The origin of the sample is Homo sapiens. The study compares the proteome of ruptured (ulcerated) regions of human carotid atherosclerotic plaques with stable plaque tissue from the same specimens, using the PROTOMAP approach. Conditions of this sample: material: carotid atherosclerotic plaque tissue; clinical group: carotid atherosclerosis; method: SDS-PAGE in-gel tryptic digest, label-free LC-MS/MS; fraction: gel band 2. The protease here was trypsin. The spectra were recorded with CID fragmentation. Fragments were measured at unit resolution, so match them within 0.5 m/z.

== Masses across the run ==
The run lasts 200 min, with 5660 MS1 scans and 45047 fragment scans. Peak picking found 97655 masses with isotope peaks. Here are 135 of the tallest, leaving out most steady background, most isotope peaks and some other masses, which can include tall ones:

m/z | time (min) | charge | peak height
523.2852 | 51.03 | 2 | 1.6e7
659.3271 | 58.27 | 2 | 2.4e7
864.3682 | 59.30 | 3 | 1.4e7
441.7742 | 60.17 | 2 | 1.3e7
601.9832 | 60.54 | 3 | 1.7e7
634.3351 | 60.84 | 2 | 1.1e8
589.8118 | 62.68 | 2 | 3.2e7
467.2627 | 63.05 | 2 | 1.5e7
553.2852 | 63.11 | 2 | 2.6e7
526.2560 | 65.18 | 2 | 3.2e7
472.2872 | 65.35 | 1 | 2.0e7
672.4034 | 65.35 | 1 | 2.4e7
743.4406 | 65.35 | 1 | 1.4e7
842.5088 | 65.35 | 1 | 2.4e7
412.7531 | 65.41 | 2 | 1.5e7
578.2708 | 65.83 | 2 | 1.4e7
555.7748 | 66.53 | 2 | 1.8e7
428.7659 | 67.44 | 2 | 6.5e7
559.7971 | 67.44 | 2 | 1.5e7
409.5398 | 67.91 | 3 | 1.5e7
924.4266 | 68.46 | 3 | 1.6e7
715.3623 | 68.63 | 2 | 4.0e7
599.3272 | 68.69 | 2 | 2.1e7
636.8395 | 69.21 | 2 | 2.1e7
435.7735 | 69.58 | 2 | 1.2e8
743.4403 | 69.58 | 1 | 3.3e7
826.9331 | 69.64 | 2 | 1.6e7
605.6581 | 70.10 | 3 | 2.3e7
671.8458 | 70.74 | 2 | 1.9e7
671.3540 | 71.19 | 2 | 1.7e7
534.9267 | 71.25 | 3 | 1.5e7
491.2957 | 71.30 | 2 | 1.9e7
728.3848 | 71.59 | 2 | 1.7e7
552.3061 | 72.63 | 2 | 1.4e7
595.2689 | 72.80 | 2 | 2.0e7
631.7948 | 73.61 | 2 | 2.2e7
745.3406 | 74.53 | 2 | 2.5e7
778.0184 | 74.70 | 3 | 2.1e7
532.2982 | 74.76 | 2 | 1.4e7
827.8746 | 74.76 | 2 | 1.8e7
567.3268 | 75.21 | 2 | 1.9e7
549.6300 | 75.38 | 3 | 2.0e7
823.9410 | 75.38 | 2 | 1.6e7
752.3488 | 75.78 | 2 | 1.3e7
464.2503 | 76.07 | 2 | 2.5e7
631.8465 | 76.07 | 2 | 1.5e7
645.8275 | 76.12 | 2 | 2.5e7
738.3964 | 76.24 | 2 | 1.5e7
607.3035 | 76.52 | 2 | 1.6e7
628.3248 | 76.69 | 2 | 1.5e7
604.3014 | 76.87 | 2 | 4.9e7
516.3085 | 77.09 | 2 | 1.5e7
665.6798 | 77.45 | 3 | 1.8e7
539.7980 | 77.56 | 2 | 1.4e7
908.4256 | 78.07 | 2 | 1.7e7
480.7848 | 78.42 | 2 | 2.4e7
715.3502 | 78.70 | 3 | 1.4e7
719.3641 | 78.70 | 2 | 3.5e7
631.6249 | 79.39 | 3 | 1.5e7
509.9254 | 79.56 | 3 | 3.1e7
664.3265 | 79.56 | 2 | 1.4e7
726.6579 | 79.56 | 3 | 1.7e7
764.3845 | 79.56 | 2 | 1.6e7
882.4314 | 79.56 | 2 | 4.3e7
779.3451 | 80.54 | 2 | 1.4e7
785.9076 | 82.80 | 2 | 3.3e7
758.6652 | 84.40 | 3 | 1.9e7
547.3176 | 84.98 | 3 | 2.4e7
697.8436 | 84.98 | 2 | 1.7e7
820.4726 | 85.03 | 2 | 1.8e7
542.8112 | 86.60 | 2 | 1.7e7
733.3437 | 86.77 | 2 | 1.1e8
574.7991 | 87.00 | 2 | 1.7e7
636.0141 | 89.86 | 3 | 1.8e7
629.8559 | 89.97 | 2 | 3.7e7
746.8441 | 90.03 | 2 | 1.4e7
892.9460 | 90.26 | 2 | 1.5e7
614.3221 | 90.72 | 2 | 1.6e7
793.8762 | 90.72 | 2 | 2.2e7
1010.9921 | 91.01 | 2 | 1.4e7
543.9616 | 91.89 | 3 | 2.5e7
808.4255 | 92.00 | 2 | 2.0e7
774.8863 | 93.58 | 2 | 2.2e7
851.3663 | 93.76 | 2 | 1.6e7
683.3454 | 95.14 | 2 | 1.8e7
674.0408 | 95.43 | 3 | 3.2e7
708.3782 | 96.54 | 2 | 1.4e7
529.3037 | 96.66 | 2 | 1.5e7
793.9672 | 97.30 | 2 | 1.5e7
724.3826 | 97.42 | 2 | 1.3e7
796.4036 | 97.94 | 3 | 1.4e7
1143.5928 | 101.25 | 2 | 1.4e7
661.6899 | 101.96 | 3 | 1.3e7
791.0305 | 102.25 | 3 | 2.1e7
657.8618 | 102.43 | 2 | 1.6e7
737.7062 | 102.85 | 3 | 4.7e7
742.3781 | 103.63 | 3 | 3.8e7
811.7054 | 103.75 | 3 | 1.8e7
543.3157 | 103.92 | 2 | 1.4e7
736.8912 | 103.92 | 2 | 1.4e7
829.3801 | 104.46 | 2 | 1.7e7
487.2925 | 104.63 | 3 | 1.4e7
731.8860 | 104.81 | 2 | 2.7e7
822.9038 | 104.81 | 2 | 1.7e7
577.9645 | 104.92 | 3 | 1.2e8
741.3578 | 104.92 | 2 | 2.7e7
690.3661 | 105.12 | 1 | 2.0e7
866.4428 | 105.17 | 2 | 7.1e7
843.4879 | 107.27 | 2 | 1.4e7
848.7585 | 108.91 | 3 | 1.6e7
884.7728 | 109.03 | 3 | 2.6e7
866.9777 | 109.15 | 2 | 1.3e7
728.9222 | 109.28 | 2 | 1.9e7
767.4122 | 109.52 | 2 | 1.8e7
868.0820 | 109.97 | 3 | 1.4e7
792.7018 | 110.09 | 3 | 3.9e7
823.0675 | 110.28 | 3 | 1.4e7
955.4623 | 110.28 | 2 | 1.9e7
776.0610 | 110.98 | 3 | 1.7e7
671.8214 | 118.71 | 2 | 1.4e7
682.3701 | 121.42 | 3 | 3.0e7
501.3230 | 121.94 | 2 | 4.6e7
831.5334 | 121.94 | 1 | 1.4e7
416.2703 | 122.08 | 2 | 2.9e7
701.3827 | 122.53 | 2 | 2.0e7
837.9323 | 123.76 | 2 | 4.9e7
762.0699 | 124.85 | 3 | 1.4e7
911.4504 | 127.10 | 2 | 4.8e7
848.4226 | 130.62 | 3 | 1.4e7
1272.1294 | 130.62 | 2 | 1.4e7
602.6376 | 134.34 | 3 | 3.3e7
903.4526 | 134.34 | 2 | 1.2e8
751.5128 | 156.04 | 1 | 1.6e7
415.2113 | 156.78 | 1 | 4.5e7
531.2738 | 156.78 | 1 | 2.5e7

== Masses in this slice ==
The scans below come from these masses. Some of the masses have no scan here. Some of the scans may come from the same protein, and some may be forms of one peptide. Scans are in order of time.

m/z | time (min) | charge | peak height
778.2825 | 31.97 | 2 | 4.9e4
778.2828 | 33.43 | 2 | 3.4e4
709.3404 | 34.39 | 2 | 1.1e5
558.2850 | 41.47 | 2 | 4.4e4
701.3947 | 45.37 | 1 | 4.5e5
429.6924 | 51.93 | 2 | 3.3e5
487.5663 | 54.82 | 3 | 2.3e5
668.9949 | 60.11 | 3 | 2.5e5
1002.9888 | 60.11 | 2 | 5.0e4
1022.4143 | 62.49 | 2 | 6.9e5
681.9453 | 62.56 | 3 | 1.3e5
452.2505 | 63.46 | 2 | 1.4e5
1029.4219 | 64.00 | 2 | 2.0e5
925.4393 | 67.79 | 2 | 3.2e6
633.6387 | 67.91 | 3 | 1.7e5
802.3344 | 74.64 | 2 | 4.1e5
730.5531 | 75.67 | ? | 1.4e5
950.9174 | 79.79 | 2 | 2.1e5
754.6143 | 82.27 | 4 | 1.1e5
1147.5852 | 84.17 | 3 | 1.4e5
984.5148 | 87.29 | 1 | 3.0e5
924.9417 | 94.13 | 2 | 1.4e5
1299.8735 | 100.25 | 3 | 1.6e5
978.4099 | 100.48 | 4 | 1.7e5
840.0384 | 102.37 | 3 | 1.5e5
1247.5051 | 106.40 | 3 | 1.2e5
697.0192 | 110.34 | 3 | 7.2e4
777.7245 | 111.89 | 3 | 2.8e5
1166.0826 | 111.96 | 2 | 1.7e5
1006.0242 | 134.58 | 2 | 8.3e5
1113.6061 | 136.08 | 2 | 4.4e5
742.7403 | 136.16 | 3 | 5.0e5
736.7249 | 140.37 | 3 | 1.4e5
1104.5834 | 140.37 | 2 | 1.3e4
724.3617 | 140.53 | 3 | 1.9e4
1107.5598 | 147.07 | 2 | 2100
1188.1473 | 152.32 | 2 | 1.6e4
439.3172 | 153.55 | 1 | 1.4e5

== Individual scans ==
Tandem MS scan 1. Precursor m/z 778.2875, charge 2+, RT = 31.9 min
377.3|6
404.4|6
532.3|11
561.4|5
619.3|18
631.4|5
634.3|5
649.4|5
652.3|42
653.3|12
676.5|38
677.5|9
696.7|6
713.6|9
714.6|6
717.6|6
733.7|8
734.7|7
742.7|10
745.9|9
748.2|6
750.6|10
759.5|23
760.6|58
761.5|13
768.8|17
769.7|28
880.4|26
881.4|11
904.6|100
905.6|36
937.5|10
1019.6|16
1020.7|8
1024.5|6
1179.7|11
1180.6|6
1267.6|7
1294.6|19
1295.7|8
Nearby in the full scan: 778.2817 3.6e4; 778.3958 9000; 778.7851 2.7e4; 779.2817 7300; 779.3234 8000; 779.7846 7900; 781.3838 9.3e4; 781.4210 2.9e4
Shortlist: {"SC(pam)DC(cam)DPMGSQDGGR": "high"}
Fragment ions:
377.3|6 = b3
404.4|6 = y4
532.3|11 = y5
561.4|5 = ?
619.3|18 = y6
631.4|5 = ?
634.3|5 = b5-H2O
649.4|5 = ?
652.3|42 = b5
653.3|12 = b5 isotope
676.5|38 = y7
677.5|9 = y7 isotope
696.7|6 = ?
713.6|9 = ?
714.6|6 = ?
717.6|6 = ?
733.7|8 = ?
734.7|7 = ?
742.7|10 = ?
745.9|9 = ?
748.2|6 = ?
750.6|10 = ?
759.5|23 = ?
760.6|58 = ?
761.5|13 = ?
768.8|17 = ?
769.7|28 = p-H2O 2+
880.4|26 = b7
881.4|11 = b7 isotope
904.6|100 = y9
905.6|36 = y9 isotope
937.5|10 = b8
1019.6|16 = y10
1020.7|8 = y10 isotope
1024.5|6 = b9
1179.7|11 = y11
1180.6|6 = y11 isotope
1267.6|7 = b11
1294.6|19 = y12
1295.7|8 = y12 isotope

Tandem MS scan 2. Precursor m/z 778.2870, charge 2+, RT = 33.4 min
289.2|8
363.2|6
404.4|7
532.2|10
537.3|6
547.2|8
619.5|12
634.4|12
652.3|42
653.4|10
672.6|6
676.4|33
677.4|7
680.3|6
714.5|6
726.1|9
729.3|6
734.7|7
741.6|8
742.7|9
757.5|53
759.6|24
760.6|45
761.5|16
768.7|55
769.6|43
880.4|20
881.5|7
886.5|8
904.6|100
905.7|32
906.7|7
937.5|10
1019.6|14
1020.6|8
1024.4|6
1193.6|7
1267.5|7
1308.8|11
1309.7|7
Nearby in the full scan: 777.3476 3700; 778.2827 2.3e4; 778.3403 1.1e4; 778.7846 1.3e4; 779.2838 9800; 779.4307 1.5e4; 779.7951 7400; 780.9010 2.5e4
The same precursor as scan 1, but 2 min later. A modification may sit on another residue here, which would move the fragments between the two sites. Recurring here: that scan's b9, b11, y4, y5, y6, y7, y9 and y10.
Shortlist: {"SC(cam)DC(pam)DPMGSQDGGR": "high"}
Fragment ions:
289.2|8 = y3
363.2|6 = b3
404.4|7 = y4
532.2|10 = y5
537.3|6 = b4
547.2|8 = ?
619.5|12 = y6
634.4|12 = b5-H2O
652.3|42 = b5
653.4|10 = b5 isotope
672.6|6 = ?
676.4|33 = y7
677.4|7 = y7 isotope
680.3|6 = ?
714.5|6 = ?
726.1|9 = y13-H2O 2+
729.3|6 = ?
734.7|7 = ?
741.6|8 = ?
742.7|9 = ?
757.5|53 = ?
759.6|24 = ?
760.6|45 = ?
761.5|16 = ?
768.7|55 = ?
769.6|43 = ?
880.4|20 = b7
881.5|7 = b7 isotope
886.5|8 = y9-H2O
904.6|100 = y9
905.7|32 = y9 isotope
906.7|7 = ?
937.5|10 = b8
1019.6|14 = y10
1020.6|8 = y10 isotope
1024.4|6 = b9
1193.6|7 = y11
1267.5|7 = b11
1308.8|11 = y12
1309.7|7 = y12 isotope

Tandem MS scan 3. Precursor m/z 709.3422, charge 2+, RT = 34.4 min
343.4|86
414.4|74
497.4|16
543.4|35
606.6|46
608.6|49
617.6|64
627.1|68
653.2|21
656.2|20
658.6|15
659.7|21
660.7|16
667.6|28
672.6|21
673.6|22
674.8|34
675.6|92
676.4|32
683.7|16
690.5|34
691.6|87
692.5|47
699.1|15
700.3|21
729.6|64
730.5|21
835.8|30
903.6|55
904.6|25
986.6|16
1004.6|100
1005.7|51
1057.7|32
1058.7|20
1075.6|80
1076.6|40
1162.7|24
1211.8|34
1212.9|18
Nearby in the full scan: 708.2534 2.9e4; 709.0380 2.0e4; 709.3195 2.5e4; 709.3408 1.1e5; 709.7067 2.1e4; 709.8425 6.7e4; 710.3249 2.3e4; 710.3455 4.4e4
Shortlist: {"IAASATC(cam)GE(me)EAPAR": "moderate", "IAASATC(cam)GEE(me)APAR": "very low"}
Fragment ions, taking the likeliest candidate:
343.4|86 = y3 or b4
414.4|74 = y4 or b5
497.4|16 = b6-H2O
543.4|35 = y5
606.6|46 = ?
608.6|49 = ?
617.6|64 = y12 2+
627.1|68 = ?
653.2|21 = y13 2+
656.2|20 = ?
658.6|15 = ?
659.7|21 = ?
660.7|16 = ?
667.6|28 = ?
672.6|21 = ?
673.6|22 = ?
674.8|34 = ?
675.6|92 = b7
676.4|32 = b7 isotope
683.7|16 = ?
690.5|34 = ?
691.6|87 = ?
692.5|47 = ?
699.1|15 = ?
700.3|21 = p-H2O 2+
729.6|64 = ?
730.5|21 = ?
835.8|30 = ?
903.6|55 = y8
904.6|25 = y8 isotope
986.6|16 = b10-H2O or y9-H2O
1004.6|100 = y9
1005.7|51 = y9 isotope
1057.7|32 = ?
1058.7|20 = ?
1075.6|80 = y10
1076.6|40 = y10 isotope
1162.7|24 = y11
1211.8|34 = ?
1212.9|18 = ?

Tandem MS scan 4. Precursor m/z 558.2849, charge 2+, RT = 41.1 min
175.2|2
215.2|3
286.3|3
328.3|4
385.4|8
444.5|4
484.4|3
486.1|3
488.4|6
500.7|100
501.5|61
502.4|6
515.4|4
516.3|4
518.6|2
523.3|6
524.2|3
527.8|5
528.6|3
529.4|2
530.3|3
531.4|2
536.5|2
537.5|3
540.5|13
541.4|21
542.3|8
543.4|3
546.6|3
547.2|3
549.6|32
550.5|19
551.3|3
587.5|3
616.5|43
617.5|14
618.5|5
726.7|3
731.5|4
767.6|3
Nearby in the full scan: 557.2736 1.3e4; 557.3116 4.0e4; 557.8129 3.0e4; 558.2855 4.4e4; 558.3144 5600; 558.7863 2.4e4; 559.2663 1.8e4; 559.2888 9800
Shortlist: {"DLRDPAVC(pam)R": "high"}
Fragment ions:
175.2|2 = y1
215.2|3 = ?
286.3|3 = ?
328.3|4 = ?
385.4|8 = b3
444.5|4 = ?
484.4|3 = ?
486.1|3 = ?
488.4|6 = ?
500.7|100 = y8 2+ or b4
501.5|61 = ?
502.4|6 = ?
515.4|4 = ?
516.3|4 = ?
518.6|2 = ?
523.3|6 = ?
524.2|3 = ?
527.8|5 = ?
528.6|3 = ?
529.4|2 = ?
530.3|3 = ?
531.4|2 = ?
536.5|2 = ?
537.5|3 = ?
540.5|13 = ?
541.4|21 = ?
542.3|8 = ?
543.4|3 = ?
546.6|3 = ?
547.2|3 = ?
549.6|32 = p-H2O 2+
550.5|19 = ?
551.3|3 = ?
587.5|3 = ?
616.5|43 = y5
617.5|14 = y5 isotope
618.5|5 = ?
726.7|3 = ?
731.5|4 = y6
767.6|3 = b7

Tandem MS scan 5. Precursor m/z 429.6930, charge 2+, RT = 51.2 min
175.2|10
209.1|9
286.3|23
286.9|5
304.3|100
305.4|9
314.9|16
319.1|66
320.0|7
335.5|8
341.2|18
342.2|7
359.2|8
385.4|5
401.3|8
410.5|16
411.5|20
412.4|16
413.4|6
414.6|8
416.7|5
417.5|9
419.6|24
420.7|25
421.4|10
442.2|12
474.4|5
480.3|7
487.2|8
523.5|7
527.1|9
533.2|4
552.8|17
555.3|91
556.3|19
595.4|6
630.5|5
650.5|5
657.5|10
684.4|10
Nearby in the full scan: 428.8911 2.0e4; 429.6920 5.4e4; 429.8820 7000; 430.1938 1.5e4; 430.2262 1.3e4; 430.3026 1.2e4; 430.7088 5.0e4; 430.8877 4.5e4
Shortlist: none found

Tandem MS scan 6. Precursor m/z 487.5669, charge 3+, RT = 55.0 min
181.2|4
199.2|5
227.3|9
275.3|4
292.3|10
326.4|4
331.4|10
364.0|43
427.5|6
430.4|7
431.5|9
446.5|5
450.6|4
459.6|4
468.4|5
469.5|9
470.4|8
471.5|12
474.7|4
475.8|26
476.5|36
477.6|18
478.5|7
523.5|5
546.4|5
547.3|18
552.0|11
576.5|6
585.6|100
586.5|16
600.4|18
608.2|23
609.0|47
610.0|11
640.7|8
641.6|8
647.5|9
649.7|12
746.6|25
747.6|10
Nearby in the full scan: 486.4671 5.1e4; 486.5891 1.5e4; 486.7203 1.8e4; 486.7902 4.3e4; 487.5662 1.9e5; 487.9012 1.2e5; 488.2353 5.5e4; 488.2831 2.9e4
Shortlist: {"YQC(pam)HEEGLVPSK": "low"}
Fragment ions:
181.2|4 = ?
199.2|5 = ?
227.3|9 = ?
275.3|4 = b2-NH3
292.3|10 = b2
326.4|4 = ?
331.4|10 = y3
364.0|43 = ?
427.5|6 = ?
430.4|7 = y4
431.5|9 = b6 2+
446.5|5 = ?
450.6|4 = ?
459.6|4 = ?
468.4|5 = ?
469.5|9 = ?
470.4|8 = ?
471.5|12 = ?
474.7|4 = ?
475.8|26 = ?
476.5|36 = ?
477.6|18 = ?
478.5|7 = ?
523.5|5 = ?
546.4|5 = ?
547.3|18 = ?
552.0|11 = ?
576.5|6 = y10-H2O 2+
585.6|100 = y10 2+
586.5|16 = ?
600.4|18 = y6
608.2|23 = ?
609.0|47 = ?
610.0|11 = ?
640.7|8 = ?
641.6|8 = ?
647.5|9 = ?
649.7|12 = y11 2+
746.6|25 = ?
747.6|10 = ?

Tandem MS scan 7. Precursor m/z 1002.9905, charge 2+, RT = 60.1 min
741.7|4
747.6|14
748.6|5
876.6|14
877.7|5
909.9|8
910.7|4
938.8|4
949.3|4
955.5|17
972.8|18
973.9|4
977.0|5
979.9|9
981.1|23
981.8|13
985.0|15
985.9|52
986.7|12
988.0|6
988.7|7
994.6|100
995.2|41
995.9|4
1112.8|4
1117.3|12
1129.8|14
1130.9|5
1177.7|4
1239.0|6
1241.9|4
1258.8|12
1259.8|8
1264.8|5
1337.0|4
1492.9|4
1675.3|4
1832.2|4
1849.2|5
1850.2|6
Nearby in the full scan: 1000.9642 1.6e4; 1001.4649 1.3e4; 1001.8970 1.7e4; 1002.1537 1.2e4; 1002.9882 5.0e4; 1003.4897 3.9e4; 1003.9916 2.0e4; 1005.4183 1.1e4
Shortlist: {"RAGNSLAASTAEETAGSAQGR": "high"}
Fragment ions:
741.7|4 = b8
747.6|14 = y8
748.6|5 = y8 isotope
876.6|14 = y9
877.7|5 = y9 isotope
909.9|8 = ?
910.7|4 = ?
938.8|4 = ?
949.3|4 = ?
955.5|17 = ?
972.8|18 = a11
973.9|4 = ?
977.0|5 = ?
979.9|9 = ?
981.1|23 = ?
981.8|13 = ?
985.0|15 = ?
985.9|52 = ?
986.7|12 = ?
988.0|6 = ?
988.7|7 = y10-NH3
994.6|100 = ?
995.2|41 = ?
995.9|4 = ?
1112.8|4 = b12-NH3
1117.3|12 = ?
1129.8|14 = b12
1130.9|5 = b12 isotope
1177.7|4 = y12
1239.0|6 = ?
1241.9|4 = ?
1258.8|12 = b13
1259.8|8 = b13 isotope
1264.8|5 = y13
1337.0|4 = ?
1492.9|4 = ?
1675.3|4 = ?
1832.2|4 = ?
1849.2|5 = ?
1850.2|6 = ?

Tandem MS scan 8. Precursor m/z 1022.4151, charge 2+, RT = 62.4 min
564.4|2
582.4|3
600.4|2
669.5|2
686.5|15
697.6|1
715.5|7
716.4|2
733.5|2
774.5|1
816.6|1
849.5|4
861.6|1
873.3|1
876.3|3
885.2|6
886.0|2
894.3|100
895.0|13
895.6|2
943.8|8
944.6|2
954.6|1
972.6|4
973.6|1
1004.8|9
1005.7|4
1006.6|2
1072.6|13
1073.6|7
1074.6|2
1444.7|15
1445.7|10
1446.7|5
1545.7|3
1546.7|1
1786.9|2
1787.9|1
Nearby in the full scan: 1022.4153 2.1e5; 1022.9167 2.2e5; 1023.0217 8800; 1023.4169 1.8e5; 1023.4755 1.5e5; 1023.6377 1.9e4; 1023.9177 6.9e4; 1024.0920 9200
Shortlist: {"GTVPGSTPC(cam)DPNSGSC(cam)YC(cam)K": "very high"}
Fragment ions:
564.4|2 = ?
582.4|3 = b7-H2O
600.4|2 = b7
669.5|2 = ?
686.5|15 = ?
697.6|1 = ?
715.5|7 = ?
716.4|2 = ?
733.5|2 = ?
774.5|1 = ?
816.6|1 = ?
849.5|4 = ?
861.6|1 = ?
873.3|1 = ?
876.3|3 = ?
885.2|6 = ?
886.0|2 = ?
894.3|100 = y16 2+
895.0|13 = ?
895.6|2 = ?
943.8|8 = y17 2+
944.6|2 = ?
954.6|1 = ?
972.6|4 = b10
973.6|1 = b10 isotope
1004.8|9 = ?
1005.7|4 = ?
1006.6|2 = ?
1072.6|13 = y9
1073.6|7 = y9 isotope
1074.6|2 = ?
1444.7|15 = y12
1445.7|10 = y12 isotope
1446.7|5 = ?
1545.7|3 = y13
1546.7|1 = ?
1786.9|2 = ?
1787.9|1 = ?

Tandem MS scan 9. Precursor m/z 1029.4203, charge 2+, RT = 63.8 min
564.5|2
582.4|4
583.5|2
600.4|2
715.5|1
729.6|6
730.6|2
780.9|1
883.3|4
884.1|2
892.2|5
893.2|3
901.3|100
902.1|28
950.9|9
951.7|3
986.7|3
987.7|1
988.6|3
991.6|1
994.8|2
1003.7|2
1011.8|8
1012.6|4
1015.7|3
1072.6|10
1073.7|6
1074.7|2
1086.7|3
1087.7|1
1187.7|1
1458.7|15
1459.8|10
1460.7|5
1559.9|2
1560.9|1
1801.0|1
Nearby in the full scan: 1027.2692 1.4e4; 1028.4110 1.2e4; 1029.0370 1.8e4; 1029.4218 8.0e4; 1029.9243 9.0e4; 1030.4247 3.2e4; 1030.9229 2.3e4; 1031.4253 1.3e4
Shortlist: {"GTVPGSTPC(pam)DPNSGSC(cam)YC(cam)K": "low"}
Fragment ions:
564.5|2 = ?
582.4|4 = b7-H2O
583.5|2 = b7-H2O isotope
600.4|2 = ?
715.5|1 = ?
729.6|6 = ?
730.6|2 = ?
780.9|1 = ?
883.3|4 = ?
884.1|2 = ?
892.2|5 = y16-H2O 2+
893.2|3 = ?
901.3|100 = y16 2+
902.1|28 = ?
950.9|9 = y17 2+
951.7|3 = ?
986.7|3 = b10
987.7|1 = b10 isotope
988.6|3 = ?
991.6|1 = ?
994.8|2 = ?
1003.7|2 = ?
1011.8|8 = ?
1012.6|4 = ?
1015.7|3 = ?
1072.6|10 = y9
1073.7|6 = y9 isotope
1074.7|2 = ?
1086.7|3 = ?
1087.7|1 = ?
1187.7|1 = ?
1458.7|15 = y12
1459.8|10 = y12 isotope
1460.7|5 = ?
1559.9|2 = y13
1560.9|1 = y13 isotope
1801.0|1 = ?

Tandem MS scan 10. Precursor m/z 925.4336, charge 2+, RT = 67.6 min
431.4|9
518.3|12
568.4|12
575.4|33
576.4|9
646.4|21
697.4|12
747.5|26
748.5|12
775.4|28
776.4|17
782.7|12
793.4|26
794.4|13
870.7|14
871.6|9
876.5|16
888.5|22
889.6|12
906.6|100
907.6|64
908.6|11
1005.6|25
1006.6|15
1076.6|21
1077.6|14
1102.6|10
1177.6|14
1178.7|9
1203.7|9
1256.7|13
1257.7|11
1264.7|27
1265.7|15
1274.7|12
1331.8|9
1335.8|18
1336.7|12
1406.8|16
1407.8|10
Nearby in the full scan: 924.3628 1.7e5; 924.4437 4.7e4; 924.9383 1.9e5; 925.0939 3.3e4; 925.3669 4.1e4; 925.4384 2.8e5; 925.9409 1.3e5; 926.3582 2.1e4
Shortlist: {"AGNSLAASTAEETAGSAQGR via the M+1 peak": "low", "AGN(deam)SLAASTAEETAGSAQGR": "low"}
Fragment ions, taking the likeliest candidate:
431.4|9 = y4
518.3|12 = y5
568.4|12 = b7-NH3
575.4|33 = y6
576.4|9 = y6 isotope
646.4|21 = y7
697.4|12 = ?
747.5|26 = y8
748.5|12 = y8 isotope
775.4|28 = ?
776.4|17 = ?
782.7|12 = ?
793.4|26 = ?
794.4|13 = ?
870.7|14 = ?
871.6|9 = ?
876.5|16 = y9
888.5|22 = ?
889.6|12 = ?
906.6|100 = ?
907.6|64 = ?
908.6|11 = ?
1005.6|25 = y10
1006.6|15 = y10 isotope
1076.6|21 = y11
1077.6|14 = y11 isotope
1102.6|10 = b12
1177.6|14 = y12
1178.7|9 = y12 isotope
1203.7|9 = b13
1256.7|13 = b14-H2O
1257.7|11 = ?
1264.7|27 = y13
1265.7|15 = y13 isotope
1274.7|12 = b14
1331.8|9 = b15
1335.8|18 = y14
1336.7|12 = y14 isotope
1406.8|16 = y15
1407.8|10 = y15 isotope

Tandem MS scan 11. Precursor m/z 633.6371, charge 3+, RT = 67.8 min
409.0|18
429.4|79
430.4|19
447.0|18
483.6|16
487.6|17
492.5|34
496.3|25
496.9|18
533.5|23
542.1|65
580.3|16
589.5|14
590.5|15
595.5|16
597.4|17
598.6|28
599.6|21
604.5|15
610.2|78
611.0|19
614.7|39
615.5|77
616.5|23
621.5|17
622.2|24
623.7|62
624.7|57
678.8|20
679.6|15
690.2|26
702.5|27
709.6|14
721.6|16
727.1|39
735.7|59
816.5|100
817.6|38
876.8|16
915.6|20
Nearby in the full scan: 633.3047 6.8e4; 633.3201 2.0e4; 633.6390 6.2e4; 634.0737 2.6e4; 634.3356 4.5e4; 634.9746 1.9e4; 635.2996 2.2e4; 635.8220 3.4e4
Shortlist: {"AVSHSLNNC(cam)VNC(cam)LPGQK via the M+1 peak": "low", "AVSHSLNN(deam)C(cam)VNC(cam)LPGQK": "very low", "AVSHSLN(deam)NC(cam)VNC(cam)LPGQK": "very low"}
Fragment ions, taking the likeliest candidate:
409.0|18 = y7 2+
429.4|79 = y4
430.4|19 = y4 isotope
447.0|18 = ?
483.6|16 = ?
487.6|17 = ?
492.5|34 = b9 2+
496.3|25 = ?
496.9|18 = ?
533.5|23 = ?
542.1|65 = b10 2+
580.3|16 = ?
589.5|14 = ?
590.5|15 = ?
595.5|16 = y10 2+ or b6
597.4|17 = ?
598.6|28 = ?
599.6|21 = ?
604.5|15 = ?
610.2|78 = ?
611.0|19 = ?
614.7|39 = ?
615.5|77 = ?
616.5|23 = ?
621.5|17 = ?
622.2|24 = ?
623.7|62 = ?
624.7|57 = ?
678.8|20 = b12 2+
679.6|15 = ?
690.2|26 = ?
702.5|27 = y6
709.6|14 = ?
721.6|16 = ?
727.1|39 = ?
735.7|59 = b13 2+
816.5|100 = y7
817.6|38 = y7 isotope
876.8|16 = b16 2+
915.6|20 = y8

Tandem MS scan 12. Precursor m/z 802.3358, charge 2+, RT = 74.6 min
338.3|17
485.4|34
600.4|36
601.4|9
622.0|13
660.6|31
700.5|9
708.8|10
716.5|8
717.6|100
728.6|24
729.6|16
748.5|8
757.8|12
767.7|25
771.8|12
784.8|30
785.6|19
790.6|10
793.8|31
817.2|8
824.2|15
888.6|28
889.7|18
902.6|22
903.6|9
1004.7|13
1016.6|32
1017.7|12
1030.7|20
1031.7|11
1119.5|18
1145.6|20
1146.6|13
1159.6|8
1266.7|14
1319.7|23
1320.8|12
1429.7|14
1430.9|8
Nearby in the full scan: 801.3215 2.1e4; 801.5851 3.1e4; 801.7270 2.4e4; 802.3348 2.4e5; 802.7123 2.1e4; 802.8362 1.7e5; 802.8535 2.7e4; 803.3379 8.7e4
Shortlist: {"GLNC(pam)EQC(cam)QDFYR": "high"}
Fragment ions:
338.3|17 = y2
485.4|34 = y3
600.4|36 = y4
601.4|9 = y4 isotope
622.0|13 = ?
660.6|31 = y9 2+
700.5|9 = ?
708.8|10 = ?
716.5|8 = b6
717.6|100 = y10 2+
728.6|24 = y5
729.6|16 = ?
748.5|8 = ?
757.8|12 = ?
767.7|25 = ?
771.8|12 = ?
784.8|30 = ?
785.6|19 = ?
790.6|10 = ?
793.8|31 = p-H2O 2+
817.2|8 = ?
824.2|15 = ?
888.6|28 = y6
889.7|18 = y6 isotope
902.6|22 = ?
903.6|9 = ?
1004.7|13 = b8
1016.6|32 = y7
1017.7|12 = y7 isotope
1030.7|20 = ?
1031.7|11 = ?
1119.5|18 = b9
1145.6|20 = y8
1146.6|13 = y8 isotope
1159.6|8 = ?
1266.7|14 = b10
1319.7|23 = y9
1320.8|12 = y9 isotope
1429.7|14 = b11
1430.9|8 = b11 isotope

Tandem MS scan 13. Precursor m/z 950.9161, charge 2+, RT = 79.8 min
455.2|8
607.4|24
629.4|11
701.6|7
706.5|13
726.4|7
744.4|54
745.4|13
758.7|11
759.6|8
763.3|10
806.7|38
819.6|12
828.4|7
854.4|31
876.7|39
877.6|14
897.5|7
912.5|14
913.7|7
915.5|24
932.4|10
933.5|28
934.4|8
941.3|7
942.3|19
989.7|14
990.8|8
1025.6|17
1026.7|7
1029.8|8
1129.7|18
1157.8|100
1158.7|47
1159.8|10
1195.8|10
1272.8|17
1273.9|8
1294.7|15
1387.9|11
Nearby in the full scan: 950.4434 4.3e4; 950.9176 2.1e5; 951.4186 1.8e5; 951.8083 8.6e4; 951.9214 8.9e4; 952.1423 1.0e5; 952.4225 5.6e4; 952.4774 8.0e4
Shortlist: no reliable match

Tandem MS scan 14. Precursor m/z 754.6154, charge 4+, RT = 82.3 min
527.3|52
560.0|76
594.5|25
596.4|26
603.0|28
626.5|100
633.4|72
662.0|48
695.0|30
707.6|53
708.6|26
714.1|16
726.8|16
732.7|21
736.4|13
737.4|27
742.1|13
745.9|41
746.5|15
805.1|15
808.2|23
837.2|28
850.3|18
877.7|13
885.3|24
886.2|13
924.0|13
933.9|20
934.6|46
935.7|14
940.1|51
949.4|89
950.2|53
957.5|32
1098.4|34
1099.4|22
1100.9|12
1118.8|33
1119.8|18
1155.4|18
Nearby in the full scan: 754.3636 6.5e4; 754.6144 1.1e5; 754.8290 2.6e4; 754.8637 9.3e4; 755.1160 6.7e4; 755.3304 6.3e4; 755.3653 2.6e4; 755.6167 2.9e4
Shortlist: {"VVVC(cam)QEHSC(cam)KPGQVC(cam)QPSGGILSC(cam)VTK via the M+1 peak": "moderate", "VVVC(cam)QEHSC(cam)KPGQ(deam)VC(cam)QPSGGILSC(cam)VTK": "very low"}
Fragment ions, taking the likeliest candidate:
527.3|52 = ?
560.0|76 = y11 2+
594.5|25 = y5
596.4|26 = ?
603.0|28 = ?
626.5|100 = ?
633.4|72 = b16 3+
662.0|48 = ?
695.0|30 = ?
707.6|53 = y6
708.6|26 = y6 isotope
714.1|16 = ?
726.8|16 = ?
732.7|21 = b20 3+
736.4|13 = ?
737.4|27 = ?
742.1|13 = ?
745.9|41 = ?
746.5|15 = b13-H2O 2+
805.1|15 = b14 2+
808.2|23 = ?
837.2|28 = ?
850.3|18 = ?
877.7|13 = y8
885.3|24 = b15 2+
886.2|13 = ?
924.0|13 = ?
933.9|20 = ?
934.6|46 = y9
935.7|14 = y9 isotope
940.1|51 = ?
949.4|89 = b16 2+
950.2|53 = ?
957.5|32 = ?
1098.4|34 = b20 2+
1099.4|22 = ?
1100.9|12 = ?
1118.8|33 = y11
1119.8|18 = y11 isotope
1155.4|18 = ?

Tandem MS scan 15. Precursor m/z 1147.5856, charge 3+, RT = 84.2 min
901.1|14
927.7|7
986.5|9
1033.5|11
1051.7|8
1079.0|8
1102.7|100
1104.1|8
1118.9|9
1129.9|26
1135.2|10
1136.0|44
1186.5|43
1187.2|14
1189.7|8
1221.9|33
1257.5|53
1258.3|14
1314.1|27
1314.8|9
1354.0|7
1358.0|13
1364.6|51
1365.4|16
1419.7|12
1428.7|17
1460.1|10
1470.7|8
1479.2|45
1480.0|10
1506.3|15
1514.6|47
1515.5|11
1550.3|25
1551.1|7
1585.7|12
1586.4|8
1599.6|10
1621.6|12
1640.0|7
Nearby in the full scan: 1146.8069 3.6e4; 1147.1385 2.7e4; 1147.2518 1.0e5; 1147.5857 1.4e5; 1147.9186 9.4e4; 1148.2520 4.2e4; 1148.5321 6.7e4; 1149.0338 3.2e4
Shortlist: {"QAAAAATQTIAASQN(deam)AAVSNKNPAAQQQLVQSC(cam)K": "very low", "QAAAAATQTIAASQNAAVSN(deam)KNPAAQQQLVQSC(cam)K": "very low", "QAAAAATQTIAASQNAAVSNKN(deam)PAAQQQLVQSC(cam)K": "very low", "QAAAAATQTIAASQ(deam)NAAVSNKNPAAQQQLVQSC(cam)K": "very low"}
Fragment ions, taking the likeliest candidate:
901.1|14 = y16 2+
927.7|7 = b10
986.5|9 = y18 2+ or y28 3+
1033.5|11 = b22-H2O 2+
1051.7|8 = b12-H2O or y31-H2O 3+
1079.0|8 = y20 2+
1102.7|100 = ?
1104.1|8 = ?
1118.9|9 = ?
1129.9|26 = ?
1135.2|10 = ?
1136.0|44 = ?
1186.5|43 = y22 2+
1187.2|14 = ?
1189.7|8 = y10
1221.9|33 = y23 2+
1257.5|53 = y24 2+
1258.3|14 = ?
1314.1|27 = y25 2+
1314.8|9 = ?
1354.0|7 = b28 2+
1358.0|13 = ?
1364.6|51 = y26 2+
1365.4|16 = ?
1419.7|12 = y27-H2O 2+
1428.7|17 = y27 2+
1460.1|10 = b30 2+
1470.7|8 = b16
1479.2|45 = y28 2+
1480.0|10 = ?
1506.3|15 = ?
1514.6|47 = y29 2+
1515.5|11 = ?
1550.3|25 = y30 2+
1551.1|7 = ?
1585.7|12 = y31 2+
1586.4|8 = ?
1599.6|10 = y14
1621.6|12 = y32 2+
1640.0|7 = ?

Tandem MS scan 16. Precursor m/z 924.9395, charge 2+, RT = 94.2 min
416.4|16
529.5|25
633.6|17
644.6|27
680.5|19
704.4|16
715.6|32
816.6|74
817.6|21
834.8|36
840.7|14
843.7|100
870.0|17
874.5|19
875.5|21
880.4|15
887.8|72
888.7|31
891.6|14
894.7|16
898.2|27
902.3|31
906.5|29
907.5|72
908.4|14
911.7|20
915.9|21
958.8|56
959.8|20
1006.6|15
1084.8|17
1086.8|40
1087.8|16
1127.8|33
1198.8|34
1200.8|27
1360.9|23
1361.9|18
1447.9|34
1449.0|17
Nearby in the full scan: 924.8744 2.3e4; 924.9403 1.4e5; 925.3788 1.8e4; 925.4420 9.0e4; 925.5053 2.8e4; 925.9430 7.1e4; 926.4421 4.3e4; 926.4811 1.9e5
Shortlist: {"C(pam)GGLSC(cam)NGAAATADLALGR": "moderate"}
Fragment ions:
416.4|16 = y4
529.5|25 = y5
633.6|17 = ?
644.6|27 = y6
680.5|19 = ?
704.4|16 = ?
715.6|32 = y7
816.6|74 = y8
817.6|21 = y8 isotope
834.8|36 = ?
840.7|14 = ?
843.7|100 = ?
870.0|17 = ?
874.5|19 = b9-NH3
875.5|21 = ?
880.4|15 = ?
887.8|72 = y9
888.7|31 = y9 isotope
891.6|14 = b9
894.7|16 = ?
898.2|27 = ?
902.3|31 = ?
906.5|29 = ?
907.5|72 = ?
908.4|14 = ?
911.7|20 = ?
915.9|21 = ?
958.8|56 = y10
959.8|20 = y10 isotope
1006.6|15 = ?
1084.8|17 = ?
1086.8|40 = y12
1087.8|16 = y12 isotope
1127.8|33 = ?
1198.8|34 = ?
1200.8|27 = y13
1360.9|23 = y14
1361.9|18 = y14 isotope
1447.9|34 = y15
1449.0|17 = y15 isotope

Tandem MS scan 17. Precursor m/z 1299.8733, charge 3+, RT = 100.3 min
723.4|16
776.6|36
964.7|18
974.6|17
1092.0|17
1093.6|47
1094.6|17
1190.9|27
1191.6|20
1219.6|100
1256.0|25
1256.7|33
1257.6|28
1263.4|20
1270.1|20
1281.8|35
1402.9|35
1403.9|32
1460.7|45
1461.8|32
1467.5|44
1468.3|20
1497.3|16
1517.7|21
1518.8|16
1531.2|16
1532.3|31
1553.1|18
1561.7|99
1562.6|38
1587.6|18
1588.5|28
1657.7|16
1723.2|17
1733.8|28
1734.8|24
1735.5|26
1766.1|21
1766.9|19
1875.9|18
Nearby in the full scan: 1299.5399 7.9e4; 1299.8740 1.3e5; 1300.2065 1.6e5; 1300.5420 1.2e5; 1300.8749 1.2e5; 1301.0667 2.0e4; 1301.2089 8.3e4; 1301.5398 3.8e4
Shortlist: {"RC(cam)DLC(cam)APGYYGFGPTGC(cam)QAC(cam)Q(deam)C(cam)SHEGALSSLC(cam)EK": "low", "RC(cam)DLC(cam)APGYYGFGPTGC(cam)Q(deam)AC(cam)QC(cam)SHEGALSSLC(cam)EK": "very low", "RC(cam)DLC(cam)APGYYGFGPTGC(cam)QAC(cam)QC(cam)SHEGALSSLC(cam)EK via the M+1 peak": "very low"}
Fragment ions, taking the likeliest candidate:
723.4|16 = y6
776.6|36 = b6
964.7|18 = y9
974.6|17 = y17-H2O 2+
1092.0|17 = y19 2+
1093.6|47 = y10 or b9
1094.6|17 = ?
1190.9|27 = y21 2+
1191.6|20 = ?
1219.6|100 = y22 2+
1256.0|25 = ?
1256.7|33 = b10
1257.6|28 = b10 isotope
1263.4|20 = ?
1270.1|20 = ?
1281.8|35 = ?
1402.9|35 = b24 2+ or y25 2+
1403.9|32 = ?
1460.7|45 = b12
1461.8|32 = b12 isotope
1467.5|44 = b25 2+
1468.3|20 = ?
1497.3|16 = ?
1517.7|21 = b13
1518.8|16 = b13 isotope
1531.2|16 = ?
1532.3|31 = ?
1553.1|18 = ?
1561.7|99 = y28 2+
1562.6|38 = ?
1587.6|18 = ?
1588.5|28 = b28 2+ or y29-H2O 2+
1657.7|16 = ?
1723.2|17 = ?
1733.8|28 = y31 2+
1734.8|24 = ?
1735.5|26 = ?
1766.1|21 = ?
1766.9|19 = ?
1875.9|18 = ?

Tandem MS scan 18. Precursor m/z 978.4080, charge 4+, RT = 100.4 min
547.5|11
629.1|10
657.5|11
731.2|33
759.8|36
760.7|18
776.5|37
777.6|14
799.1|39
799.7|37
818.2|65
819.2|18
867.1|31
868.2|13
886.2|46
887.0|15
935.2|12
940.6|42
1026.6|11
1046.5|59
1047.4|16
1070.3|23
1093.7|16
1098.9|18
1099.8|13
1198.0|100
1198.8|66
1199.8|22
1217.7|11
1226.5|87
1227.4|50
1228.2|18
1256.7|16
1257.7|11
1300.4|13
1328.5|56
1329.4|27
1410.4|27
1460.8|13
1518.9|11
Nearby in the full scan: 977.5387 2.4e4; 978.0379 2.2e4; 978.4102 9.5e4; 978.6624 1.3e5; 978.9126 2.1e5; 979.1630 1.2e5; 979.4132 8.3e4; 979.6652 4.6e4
Shortlist: {"RC(cam)DLC(cam)APGYYGFGPTGC(pam)QAC(cam)QC(cam)SHEGALSSLC(cam)EK": "very low"}
Fragment ions:
547.5|11 = b9 2+ or y10 2+
629.1|10 = b10 2+
657.5|11 = b11 2+
731.2|33 = b12 2+
759.8|36 = b13 2+
760.7|18 = ?
776.5|37 = b6
777.6|14 = b6 isotope
799.1|39 = y21 3+
799.7|37 = ?
818.2|65 = ?
819.2|18 = ?
867.1|31 = y23 3+
868.2|13 = ?
886.2|46 = ?
887.0|15 = ?
935.2|12 = ?
940.6|42 = ?
1026.6|11 = ?
1046.5|59 = ?
1047.4|16 = ?
1070.3|23 = y18 2+
1093.7|16 = y10 or b9
1098.9|18 = y19 2+
1099.8|13 = ?
1198.0|100 = y21 2+
1198.8|66 = ?
1199.8|22 = ?
1217.7|11 = b21 2+
1226.5|87 = y22 2+
1227.4|50 = ?
1228.2|18 = ?
1256.7|16 = b10
1257.7|11 = b10 isotope
1300.4|13 = ?
1328.5|56 = y24 2+
1329.4|27 = ?
1410.4|27 = ?
1460.8|13 = ?
1518.9|11 = ?

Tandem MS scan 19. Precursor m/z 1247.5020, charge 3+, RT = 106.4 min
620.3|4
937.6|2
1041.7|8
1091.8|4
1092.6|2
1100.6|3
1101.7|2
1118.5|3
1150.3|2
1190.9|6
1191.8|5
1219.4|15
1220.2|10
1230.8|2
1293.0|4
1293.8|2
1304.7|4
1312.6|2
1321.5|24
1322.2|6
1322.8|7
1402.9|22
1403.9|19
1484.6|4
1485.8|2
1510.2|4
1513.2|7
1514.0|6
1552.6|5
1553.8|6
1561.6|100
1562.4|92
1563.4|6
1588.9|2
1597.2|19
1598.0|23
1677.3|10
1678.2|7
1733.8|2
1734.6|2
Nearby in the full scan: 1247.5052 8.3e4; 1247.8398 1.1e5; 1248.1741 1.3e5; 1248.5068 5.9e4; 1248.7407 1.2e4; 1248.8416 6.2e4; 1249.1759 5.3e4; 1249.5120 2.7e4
Shortlist: {"C(cam)DLC(cam)APGYYGFGPTGC(cam)QAC(cam)QC(cam)SHEGALSSLC(cam)EK": "high"}
Fragment ions:
620.3|4 = b5
937.6|2 = ?
1041.7|8 = ?
1091.8|4 = y19 2+
1092.6|2 = ?
1100.6|3 = b9
1101.7|2 = b9 isotope
1118.5|3 = ?
1150.3|2 = ?
1190.9|6 = y21 2+
1191.8|5 = ?
1219.4|15 = y22 2+
1220.2|10 = ?
1230.8|2 = ?
1293.0|4 = ?
1293.8|2 = ?
1304.7|4 = b11
1312.6|2 = ?
1321.5|24 = y24 2+
1322.2|6 = ?
1322.8|7 = ?
1402.9|22 = y25 2+
1403.9|19 = ?
1484.6|4 = ?
1485.8|2 = ?
1510.2|4 = ?
1513.2|7 = ?
1514.0|6 = ?
1552.6|5 = ?
1553.8|6 = ?
1561.6|100 = y28 2+
1562.4|92 = ?
1563.4|6 = ?
1588.9|2 = ?
1597.2|19 = ?
1598.0|23 = ?
1677.3|10 = ?
1678.2|7 = ?
1733.8|2 = ?
1734.6|2 = ?

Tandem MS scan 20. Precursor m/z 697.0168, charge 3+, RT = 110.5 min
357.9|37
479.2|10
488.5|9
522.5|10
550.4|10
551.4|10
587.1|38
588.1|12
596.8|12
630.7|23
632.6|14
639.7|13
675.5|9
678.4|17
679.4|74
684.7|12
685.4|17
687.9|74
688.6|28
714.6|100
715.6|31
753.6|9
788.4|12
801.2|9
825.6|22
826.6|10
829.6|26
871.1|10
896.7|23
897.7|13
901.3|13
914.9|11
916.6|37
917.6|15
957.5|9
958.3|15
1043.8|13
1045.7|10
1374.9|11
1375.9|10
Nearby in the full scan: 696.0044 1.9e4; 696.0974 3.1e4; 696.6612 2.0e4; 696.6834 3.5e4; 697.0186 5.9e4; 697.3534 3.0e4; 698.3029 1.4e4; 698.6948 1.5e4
Shortlist: {"MERASSRVGETEELPEIR": "high"}
Fragment ions:
357.9|37 = ?
479.2|10 = ?
488.5|9 = ?
522.5|10 = ?
550.4|10 = ?
551.4|10 = ?
587.1|38 = y10 2+
588.1|12 = ?
596.8|12 = ?
630.7|23 = ?
632.6|14 = ?
639.7|13 = ?
675.5|9 = ?
678.4|17 = ?
679.4|74 = ?
684.7|12 = ?
685.4|17 = ?
687.9|74 = ?
688.6|28 = ?
714.6|100 = y12 2+
715.6|31 = ?
753.6|9 = ?
788.4|12 = b14 2+
801.2|9 = ?
825.6|22 = ?
826.6|10 = ?
829.6|26 = ?
871.1|10 = ?
896.7|23 = ?
897.7|13 = ?
901.3|13 = b16 2+
914.9|11 = y16 2+
916.6|37 = ?
917.6|15 = ?
957.5|9 = ?
958.3|15 = b17 2+
1043.8|13 = ?
1045.7|10 = ?
1374.9|11 = ?
1375.9|10 = ?

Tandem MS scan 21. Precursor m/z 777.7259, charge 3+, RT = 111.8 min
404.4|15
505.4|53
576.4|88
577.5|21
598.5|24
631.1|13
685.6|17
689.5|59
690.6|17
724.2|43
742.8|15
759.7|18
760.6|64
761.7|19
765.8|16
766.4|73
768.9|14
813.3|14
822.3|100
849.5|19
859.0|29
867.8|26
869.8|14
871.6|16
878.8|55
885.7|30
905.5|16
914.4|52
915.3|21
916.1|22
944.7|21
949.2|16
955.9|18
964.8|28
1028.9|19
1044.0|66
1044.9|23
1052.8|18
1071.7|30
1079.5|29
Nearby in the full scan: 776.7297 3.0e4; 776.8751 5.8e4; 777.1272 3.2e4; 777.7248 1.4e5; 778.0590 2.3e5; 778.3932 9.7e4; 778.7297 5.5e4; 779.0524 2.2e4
Shortlist: {"VQEQLSSLWEENQALATQTR": "very high"}
Fragment ions:
404.4|15 = y3
505.4|53 = y4
576.4|88 = y5
577.5|21 = y5 isotope
598.5|24 = b5
631.1|13 = y11 2+
685.6|17 = b6
689.5|59 = y6
690.6|17 = y6 isotope
724.2|43 = y12 2+
742.8|15 = ?
759.7|18 = ?
760.6|64 = y7
761.7|19 = y7 isotope
765.8|16 = ?
766.4|73 = ?
768.9|14 = ?
813.3|14 = ?
822.3|100 = b14 2+
849.5|19 = ?
859.0|29 = ?
867.8|26 = y15 2+
869.8|14 = ?
871.6|16 = y8-NH3
878.8|55 = b15 2+
885.7|30 = b8
905.5|16 = ?
914.4|52 = b16 2+
915.3|21 = ?
916.1|22 = ?
944.7|21 = ?
949.2|16 = ?
955.9|18 = ?
964.8|28 = b17 2+
1028.9|19 = b18 2+
1044.0|66 = ?
1044.9|23 = ?
1052.8|18 = y18 2+
1071.7|30 = b9
1079.5|29 = b19 2+

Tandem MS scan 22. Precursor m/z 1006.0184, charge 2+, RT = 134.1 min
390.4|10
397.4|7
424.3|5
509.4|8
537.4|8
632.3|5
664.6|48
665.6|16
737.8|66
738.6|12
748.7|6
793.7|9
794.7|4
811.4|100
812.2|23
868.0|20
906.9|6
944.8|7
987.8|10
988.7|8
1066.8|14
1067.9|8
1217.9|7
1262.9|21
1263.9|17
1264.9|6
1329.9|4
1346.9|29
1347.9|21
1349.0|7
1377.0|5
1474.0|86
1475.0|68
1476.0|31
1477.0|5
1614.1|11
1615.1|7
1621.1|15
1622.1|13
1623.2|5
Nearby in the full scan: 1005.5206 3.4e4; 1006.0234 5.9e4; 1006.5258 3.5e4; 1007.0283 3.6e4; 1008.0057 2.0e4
Shortlist: {"YLIFPN(deam)PVC(cam)LEPGISYK": "moderate"}
Fragment ions:
390.4|10 = b3
397.4|7 = y3
424.3|5 = ?
509.4|8 = a4
537.4|8 = b4
632.3|5 = y11 2+
664.6|48 = y6
665.6|16 = y6 isotope
737.8|66 = ?
738.6|12 = ?
748.7|6 = ?
793.7|9 = y7
794.7|4 = y7 isotope
811.4|100 = y14 2+
812.2|23 = ?
868.0|20 = ?
906.9|6 = y8
944.8|7 = ?
987.8|10 = ?
988.7|8 = ?
1066.8|14 = y9
1067.9|8 = y9 isotope
1217.9|7 = ?
1262.9|21 = y11
1263.9|17 = y11 isotope
1264.9|6 = ?
1329.9|4 = b11-H2O
1346.9|29 = ?
1347.9|21 = b11
1349.0|7 = b11 isotope
1377.0|5 = ?
1474.0|86 = a13
1475.0|68 = y13
1476.0|31 = y13 isotope
1477.0|5 = ?
1614.1|11 = ?
1615.1|7 = ?
1621.1|15 = ?
1622.1|13 = ?
1623.2|5 = ?

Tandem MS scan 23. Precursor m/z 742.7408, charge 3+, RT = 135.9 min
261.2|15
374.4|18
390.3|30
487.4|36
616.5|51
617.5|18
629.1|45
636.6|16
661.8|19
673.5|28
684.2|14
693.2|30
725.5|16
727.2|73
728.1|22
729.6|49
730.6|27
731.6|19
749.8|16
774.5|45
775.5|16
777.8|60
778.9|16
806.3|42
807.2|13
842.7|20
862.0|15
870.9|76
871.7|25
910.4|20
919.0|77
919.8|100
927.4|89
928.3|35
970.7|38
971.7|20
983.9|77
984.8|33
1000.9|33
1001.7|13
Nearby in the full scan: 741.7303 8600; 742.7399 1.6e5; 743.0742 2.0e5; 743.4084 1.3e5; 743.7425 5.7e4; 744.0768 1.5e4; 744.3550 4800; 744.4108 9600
Shortlist: {"LLYPADTPVGNDQLLEILNK": "very high"}
Fragment ions:
261.2|15 = y2
374.4|18 = y3
390.3|30 = b3
487.4|36 = y4 or b4
616.5|51 = y5
617.5|18 = y5 isotope
629.1|45 = y11 2+ or b12 2+
636.6|16 = ?
661.8|19 = ?
673.5|28 = b6
684.2|14 = ?
693.2|30 = b13 2+
725.5|16 = ?
727.2|73 = y13 2+
728.1|22 = ?
729.6|49 = y6
730.6|27 = y6 isotope
731.6|19 = ?
749.8|16 = b14 2+
774.5|45 = b7
775.5|16 = b7 isotope
777.8|60 = y14 2+
778.9|16 = ?
806.3|42 = b15 2+
807.2|13 = ?
842.7|20 = y7
862.0|15 = ?
870.9|76 = y16 2+ or b16 2+
871.7|25 = ?
910.4|20 = ?
919.0|77 = y17 2+
919.8|100 = ?
927.4|89 = b17 2+
928.3|35 = ?
970.7|38 = y8 or b9
971.7|20 = ?
983.9|77 = b18 2+
984.8|33 = ?
1000.9|33 = y18 2+
1001.7|13 = ?

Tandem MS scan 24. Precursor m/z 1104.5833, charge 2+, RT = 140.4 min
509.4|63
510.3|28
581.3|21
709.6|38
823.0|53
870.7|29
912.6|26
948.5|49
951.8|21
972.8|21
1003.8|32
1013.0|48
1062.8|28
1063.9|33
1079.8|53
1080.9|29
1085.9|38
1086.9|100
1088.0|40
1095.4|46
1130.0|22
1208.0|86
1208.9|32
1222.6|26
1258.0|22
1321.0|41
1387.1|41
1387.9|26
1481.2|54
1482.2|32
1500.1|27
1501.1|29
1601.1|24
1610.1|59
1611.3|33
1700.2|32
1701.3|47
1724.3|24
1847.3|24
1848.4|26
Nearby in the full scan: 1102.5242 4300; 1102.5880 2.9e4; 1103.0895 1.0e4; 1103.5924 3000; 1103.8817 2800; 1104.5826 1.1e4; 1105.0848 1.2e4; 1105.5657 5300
Shortlist: {"ALEATIEC(cam)IKQELTVFQSK": "very high"}
Fragment ions:
509.4|63 = y4
510.3|28 = y4 isotope
581.3|21 = ?
709.6|38 = y6
823.0|53 = ?
870.7|29 = b8-H2O
912.6|26 = y15 2+
948.5|49 = ?
951.8|21 = y8
972.8|21 = ?
1003.8|32 = ?
1013.0|48 = y17 2+
1062.8|28 = y9-NH3
1063.9|33 = ?
1079.8|53 = y9
1080.9|29 = y9 isotope
1085.9|38 = ?
1086.9|100 = ?
1088.0|40 = ?
1095.4|46 = p-H2O 2+
1130.0|22 = b10
1208.0|86 = y10
1208.9|32 = y10 isotope
1222.6|26 = ?
1258.0|22 = b11
1321.0|41 = y11
1387.1|41 = b12
1387.9|26 = b12 isotope
1481.2|54 = y12
1482.2|32 = y12 isotope
1500.1|27 = b13
1501.1|29 = b13 isotope
1601.1|24 = b14
1610.1|59 = y13
1611.3|33 = y13 isotope
1700.2|32 = b15
1701.3|47 = ?
1724.3|24 = ?
1847.3|24 = b16
1848.4|26 = b16 isotope

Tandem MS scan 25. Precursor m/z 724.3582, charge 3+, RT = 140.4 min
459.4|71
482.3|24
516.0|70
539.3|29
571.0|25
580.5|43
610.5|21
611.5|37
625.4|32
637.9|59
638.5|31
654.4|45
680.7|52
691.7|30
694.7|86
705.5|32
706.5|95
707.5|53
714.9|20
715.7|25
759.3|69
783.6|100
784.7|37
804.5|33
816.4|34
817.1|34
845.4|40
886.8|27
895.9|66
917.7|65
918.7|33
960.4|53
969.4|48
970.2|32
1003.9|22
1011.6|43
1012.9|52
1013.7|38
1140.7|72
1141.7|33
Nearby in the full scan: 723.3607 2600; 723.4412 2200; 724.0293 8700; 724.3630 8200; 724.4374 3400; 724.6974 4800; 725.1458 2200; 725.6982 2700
Shortlist: {"RLDFTGN(deam)LIEDIEDGTFSK": "moderate", "RLDFTGNLIEDIEDGTFSK via the M+1 peak": "very low"}
Fragment ions, taking the likeliest candidate:
459.4|71 = ?
482.3|24 = y4
516.0|70 = ?
539.3|29 = y5
571.0|25 = y10 2+
580.5|43 = ?
610.5|21 = ?
611.5|37 = ?
625.4|32 = ?
637.9|59 = ?
638.5|31 = b11 2+
654.4|45 = y6
680.7|52 = ?
691.7|30 = ?
694.7|86 = ?
705.5|32 = ?
706.5|95 = ?
707.5|53 = ?
714.9|20 = ?
715.7|25 = ?
759.3|69 = ?
783.6|100 = y7
784.7|37 = y7 isotope
804.5|33 = ?
816.4|34 = ?
817.1|34 = b14 2+
845.4|40 = ?
886.8|27 = ?
895.9|66 = ?
917.7|65 = ?
918.7|33 = ?
960.4|53 = ?
969.4|48 = ?
970.2|32 = ?
1003.9|22 = ?
1011.6|43 = y9
1012.9|52 = ?
1013.7|38 = ?
1140.7|72 = y10
1141.7|33 = y10 isotope

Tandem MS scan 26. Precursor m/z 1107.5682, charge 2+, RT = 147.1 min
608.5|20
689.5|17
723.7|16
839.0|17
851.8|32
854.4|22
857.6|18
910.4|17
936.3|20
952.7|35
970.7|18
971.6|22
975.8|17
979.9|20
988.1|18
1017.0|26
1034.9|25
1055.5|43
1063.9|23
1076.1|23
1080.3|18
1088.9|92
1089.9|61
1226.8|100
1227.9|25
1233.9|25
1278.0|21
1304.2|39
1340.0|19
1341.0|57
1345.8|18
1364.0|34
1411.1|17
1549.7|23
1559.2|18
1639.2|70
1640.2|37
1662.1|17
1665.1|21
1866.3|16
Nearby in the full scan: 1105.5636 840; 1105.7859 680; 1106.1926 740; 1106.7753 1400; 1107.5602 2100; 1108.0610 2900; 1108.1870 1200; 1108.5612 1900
Shortlist: {"TM(ox)TIINNAIDFIQDNYALK": "high"}
Fragment ions:
608.5|20 = y5
689.5|17 = ?
723.7|16 = y6
839.0|17 = ?
851.8|32 = y7
854.4|22 = ?
857.6|18 = b8-H2O
910.4|17 = ?
936.3|20 = ?
952.7|35 = ?
970.7|18 = b9-H2O
971.6|22 = b9-NH3
975.8|17 = ?
979.9|20 = ?
988.1|18 = ?
1017.0|26 = ?
1034.9|25 = ?
1055.5|43 = ?
1063.9|23 = ?
1076.1|23 = ?
1080.3|18 = ?
1088.9|92 = ?
1089.9|61 = ?
1226.8|100 = y10
1227.9|25 = y10 isotope
1233.9|25 = b11-NH3
1278.0|21 = ?
1304.2|39 = ?
1340.0|19 = y11
1341.0|57 = ?
1345.8|18 = b12-H2O
1364.0|34 = b12
1411.1|17 = y12
1549.7|23 = ?
1559.2|18 = ?
1639.2|70 = y14
1640.2|37 = y14 isotope
1662.1|17 = ?
1665.1|21 = ?
1866.3|16 = ?

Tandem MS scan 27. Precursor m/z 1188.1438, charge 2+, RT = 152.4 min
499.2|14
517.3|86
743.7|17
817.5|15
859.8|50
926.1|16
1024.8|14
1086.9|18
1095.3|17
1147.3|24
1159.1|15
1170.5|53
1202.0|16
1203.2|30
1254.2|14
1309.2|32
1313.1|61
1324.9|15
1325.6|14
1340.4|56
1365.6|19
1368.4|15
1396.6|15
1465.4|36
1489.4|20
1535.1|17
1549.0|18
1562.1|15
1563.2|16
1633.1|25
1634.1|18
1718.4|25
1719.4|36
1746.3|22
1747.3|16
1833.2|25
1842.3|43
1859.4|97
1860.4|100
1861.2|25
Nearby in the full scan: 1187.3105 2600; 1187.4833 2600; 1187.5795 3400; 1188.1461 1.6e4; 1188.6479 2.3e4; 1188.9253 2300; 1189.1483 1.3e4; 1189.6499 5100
Shortlist: {"DIVTNNGVIHLIDQ(deam)VLIPDSAK": "moderate", "DIVTNN(deam)GVIHLIDQVLIPDSAK": "very low"}
Fragment ions, taking the likeliest candidate:
499.2|14 = ?
517.3|86 = y5
743.7|17 = y7
817.5|15 = ?
859.8|50 = ?
926.1|16 = ?
1024.8|14 = y19 2+
1086.9|18 = y10
1095.3|17 = ?
1147.3|24 = ?
1159.1|15 = ?
1170.5|53 = ?
1202.0|16 = ?
1203.2|30 = ?
1254.2|14 = ?
1309.2|32 = ?
1313.1|61 = y12
1324.9|15 = ?
1325.6|14 = ?
1340.4|56 = ?
1365.6|19 = ?
1368.4|15 = ?
1396.6|15 = ?
1465.4|36 = ?
1489.4|20 = ?
1535.1|17 = ?
1549.0|18 = ?
1562.1|15 = ?
1563.2|16 = y14
1633.1|25 = b15
1634.1|18 = b15 isotope
1718.4|25 = ?
1719.4|36 = y16
1746.3|22 = b16
1747.3|16 = b16 isotope
1833.2|25 = y17
1842.3|43 = b17-NH3
1859.4|97 = b17
1860.4|100 = b17 isotope
1861.2|25 = ?

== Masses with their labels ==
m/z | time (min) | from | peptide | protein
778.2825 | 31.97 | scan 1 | SC(pam)DC(cam)DPMGSQDGGR | LAMB2
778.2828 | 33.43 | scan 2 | SC(cam)DC(pam)DPMGSQDGGR | LAMB2
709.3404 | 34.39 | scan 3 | IAASATC(cam)GE(me)EAPAR (uncertain) | LAMA5, if the peptide is right
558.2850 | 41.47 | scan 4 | DLRDPAVC(pam)R | LAMB2
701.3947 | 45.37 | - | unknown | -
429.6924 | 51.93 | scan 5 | unknown | -
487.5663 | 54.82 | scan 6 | YQC(pam)HEEGLVPSK (uncertain) | LAMB2, if the peptide is right
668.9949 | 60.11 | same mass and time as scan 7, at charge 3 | RAGNSLAASTAEETAGSAQGR | LAMB2
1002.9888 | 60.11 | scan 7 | RAGNSLAASTAEETAGSAQGR | LAMB2
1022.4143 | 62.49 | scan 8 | GTVPGSTPC(cam)DPNSGSC(cam)YC(cam)K | LAMB2
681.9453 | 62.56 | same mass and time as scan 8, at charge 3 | GTVPGSTPC(cam)DPNSGSC(cam)YC(cam)K | LAMB2
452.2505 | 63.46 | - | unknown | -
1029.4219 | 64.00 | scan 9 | GTVPGSTPC(pam)DPNSGSC(cam)YC(cam)K (only a guess) | LAMB2, if the peptide is right
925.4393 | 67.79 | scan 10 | AGNSLAASTAEETAGSAQGR via the M+1 peak (modification uncertain) | LAMB2
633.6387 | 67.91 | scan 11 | AVSHSLNNC(cam)VNC(cam)LPGQK via the M+1 peak (modification uncertain) | TLN2
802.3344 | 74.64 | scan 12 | GLNC(pam)EQC(cam)QDFYR | LAMB2
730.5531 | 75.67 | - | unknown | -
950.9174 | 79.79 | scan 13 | unknown | -
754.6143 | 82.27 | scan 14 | VVVC(cam)QEHSC(cam)KPGQVC(cam)QPSGGILSC(cam)VTK via the M+1 peak (modification uncertain) | FCGBP
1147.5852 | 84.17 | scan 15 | QAAAAATQTIAASQN(deam)AAVSNKNPAAQQQLVQSC(cam)K (site uncertain) | TLN2
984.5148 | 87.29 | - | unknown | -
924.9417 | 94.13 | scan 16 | C(pam)GGLSC(cam)NGAAATADLALGR (uncertain) | LAMB2, if the peptide is right
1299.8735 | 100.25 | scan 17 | RC(cam)DLC(cam)APGYYGFGPTGC(cam)QAC(cam)Q(deam)C(cam)SHEGALSSLC(cam)EK (only a guess) | LAMB2, if the peptide is right
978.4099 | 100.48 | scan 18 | RC(cam)DLC(cam)APGYYGFGPTGC(pam)QAC(cam)QC(cam)SHEGALSSLC(cam)EK (only a guess) | LAMB2, if the peptide is right
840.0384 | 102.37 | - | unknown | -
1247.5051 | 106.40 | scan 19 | C(cam)DLC(cam)APGYYGFGPTGC(cam)QAC(cam)QC(cam)SHEGALSSLC(cam)EK | LAMB2
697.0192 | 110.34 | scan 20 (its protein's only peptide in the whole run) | MERASSRVGETEELPEIR | BLTP1 (rests on one peptide)
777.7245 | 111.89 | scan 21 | VQEQLSSLWEENQALATQTR | LAMA5
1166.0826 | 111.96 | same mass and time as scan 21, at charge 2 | VQEQLSSLWEENQALATQTR | LAMA5
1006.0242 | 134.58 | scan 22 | YLIFPN(deam)PVC(cam)LEPGISYK (uncertain) | LAMB2, if the peptide is right
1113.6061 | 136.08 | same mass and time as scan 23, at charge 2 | LLYPADTPVGNDQLLEILNK | POSTN
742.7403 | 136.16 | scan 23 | LLYPADTPVGNDQLLEILNK | POSTN
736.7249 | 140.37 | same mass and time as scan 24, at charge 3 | ALEATIEC(cam)IKQELTVFQSK | TLN2
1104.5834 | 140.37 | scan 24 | ALEATIEC(cam)IKQELTVFQSK | TLN2
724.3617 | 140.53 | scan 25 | RLDFTGN(deam)LIEDIEDGTFSK (uncertain) | OGN, if the peptide is right
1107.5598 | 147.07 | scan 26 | TM(ox)TIINNAIDFIQDNYALK | MMRN1
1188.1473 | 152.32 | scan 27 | DIVTNNGVIHLIDQ(deam)VLIPDSAK (uncertain) | POSTN, if the peptide is right
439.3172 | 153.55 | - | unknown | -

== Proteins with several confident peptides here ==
- Scans 1, 2, 4, 7, 8, 10, 12 and 19: 7 peptides of Laminin subunit beta-2 (LAMB2, P55268). These scans cover residues 318-329, 400-422, 476-494, 813-845 and 1674-1694 of its 1798 residues. Scans 6, 9, 16, 17, 18 and 22 may belong here too.
- Scans 11, 15 and 24: 3 peptides of Talin-2 (TLN2, Q9Y4G6). These scans cover residues 926-959, 1193-1209 and 2146-2164 of its 2542 residues.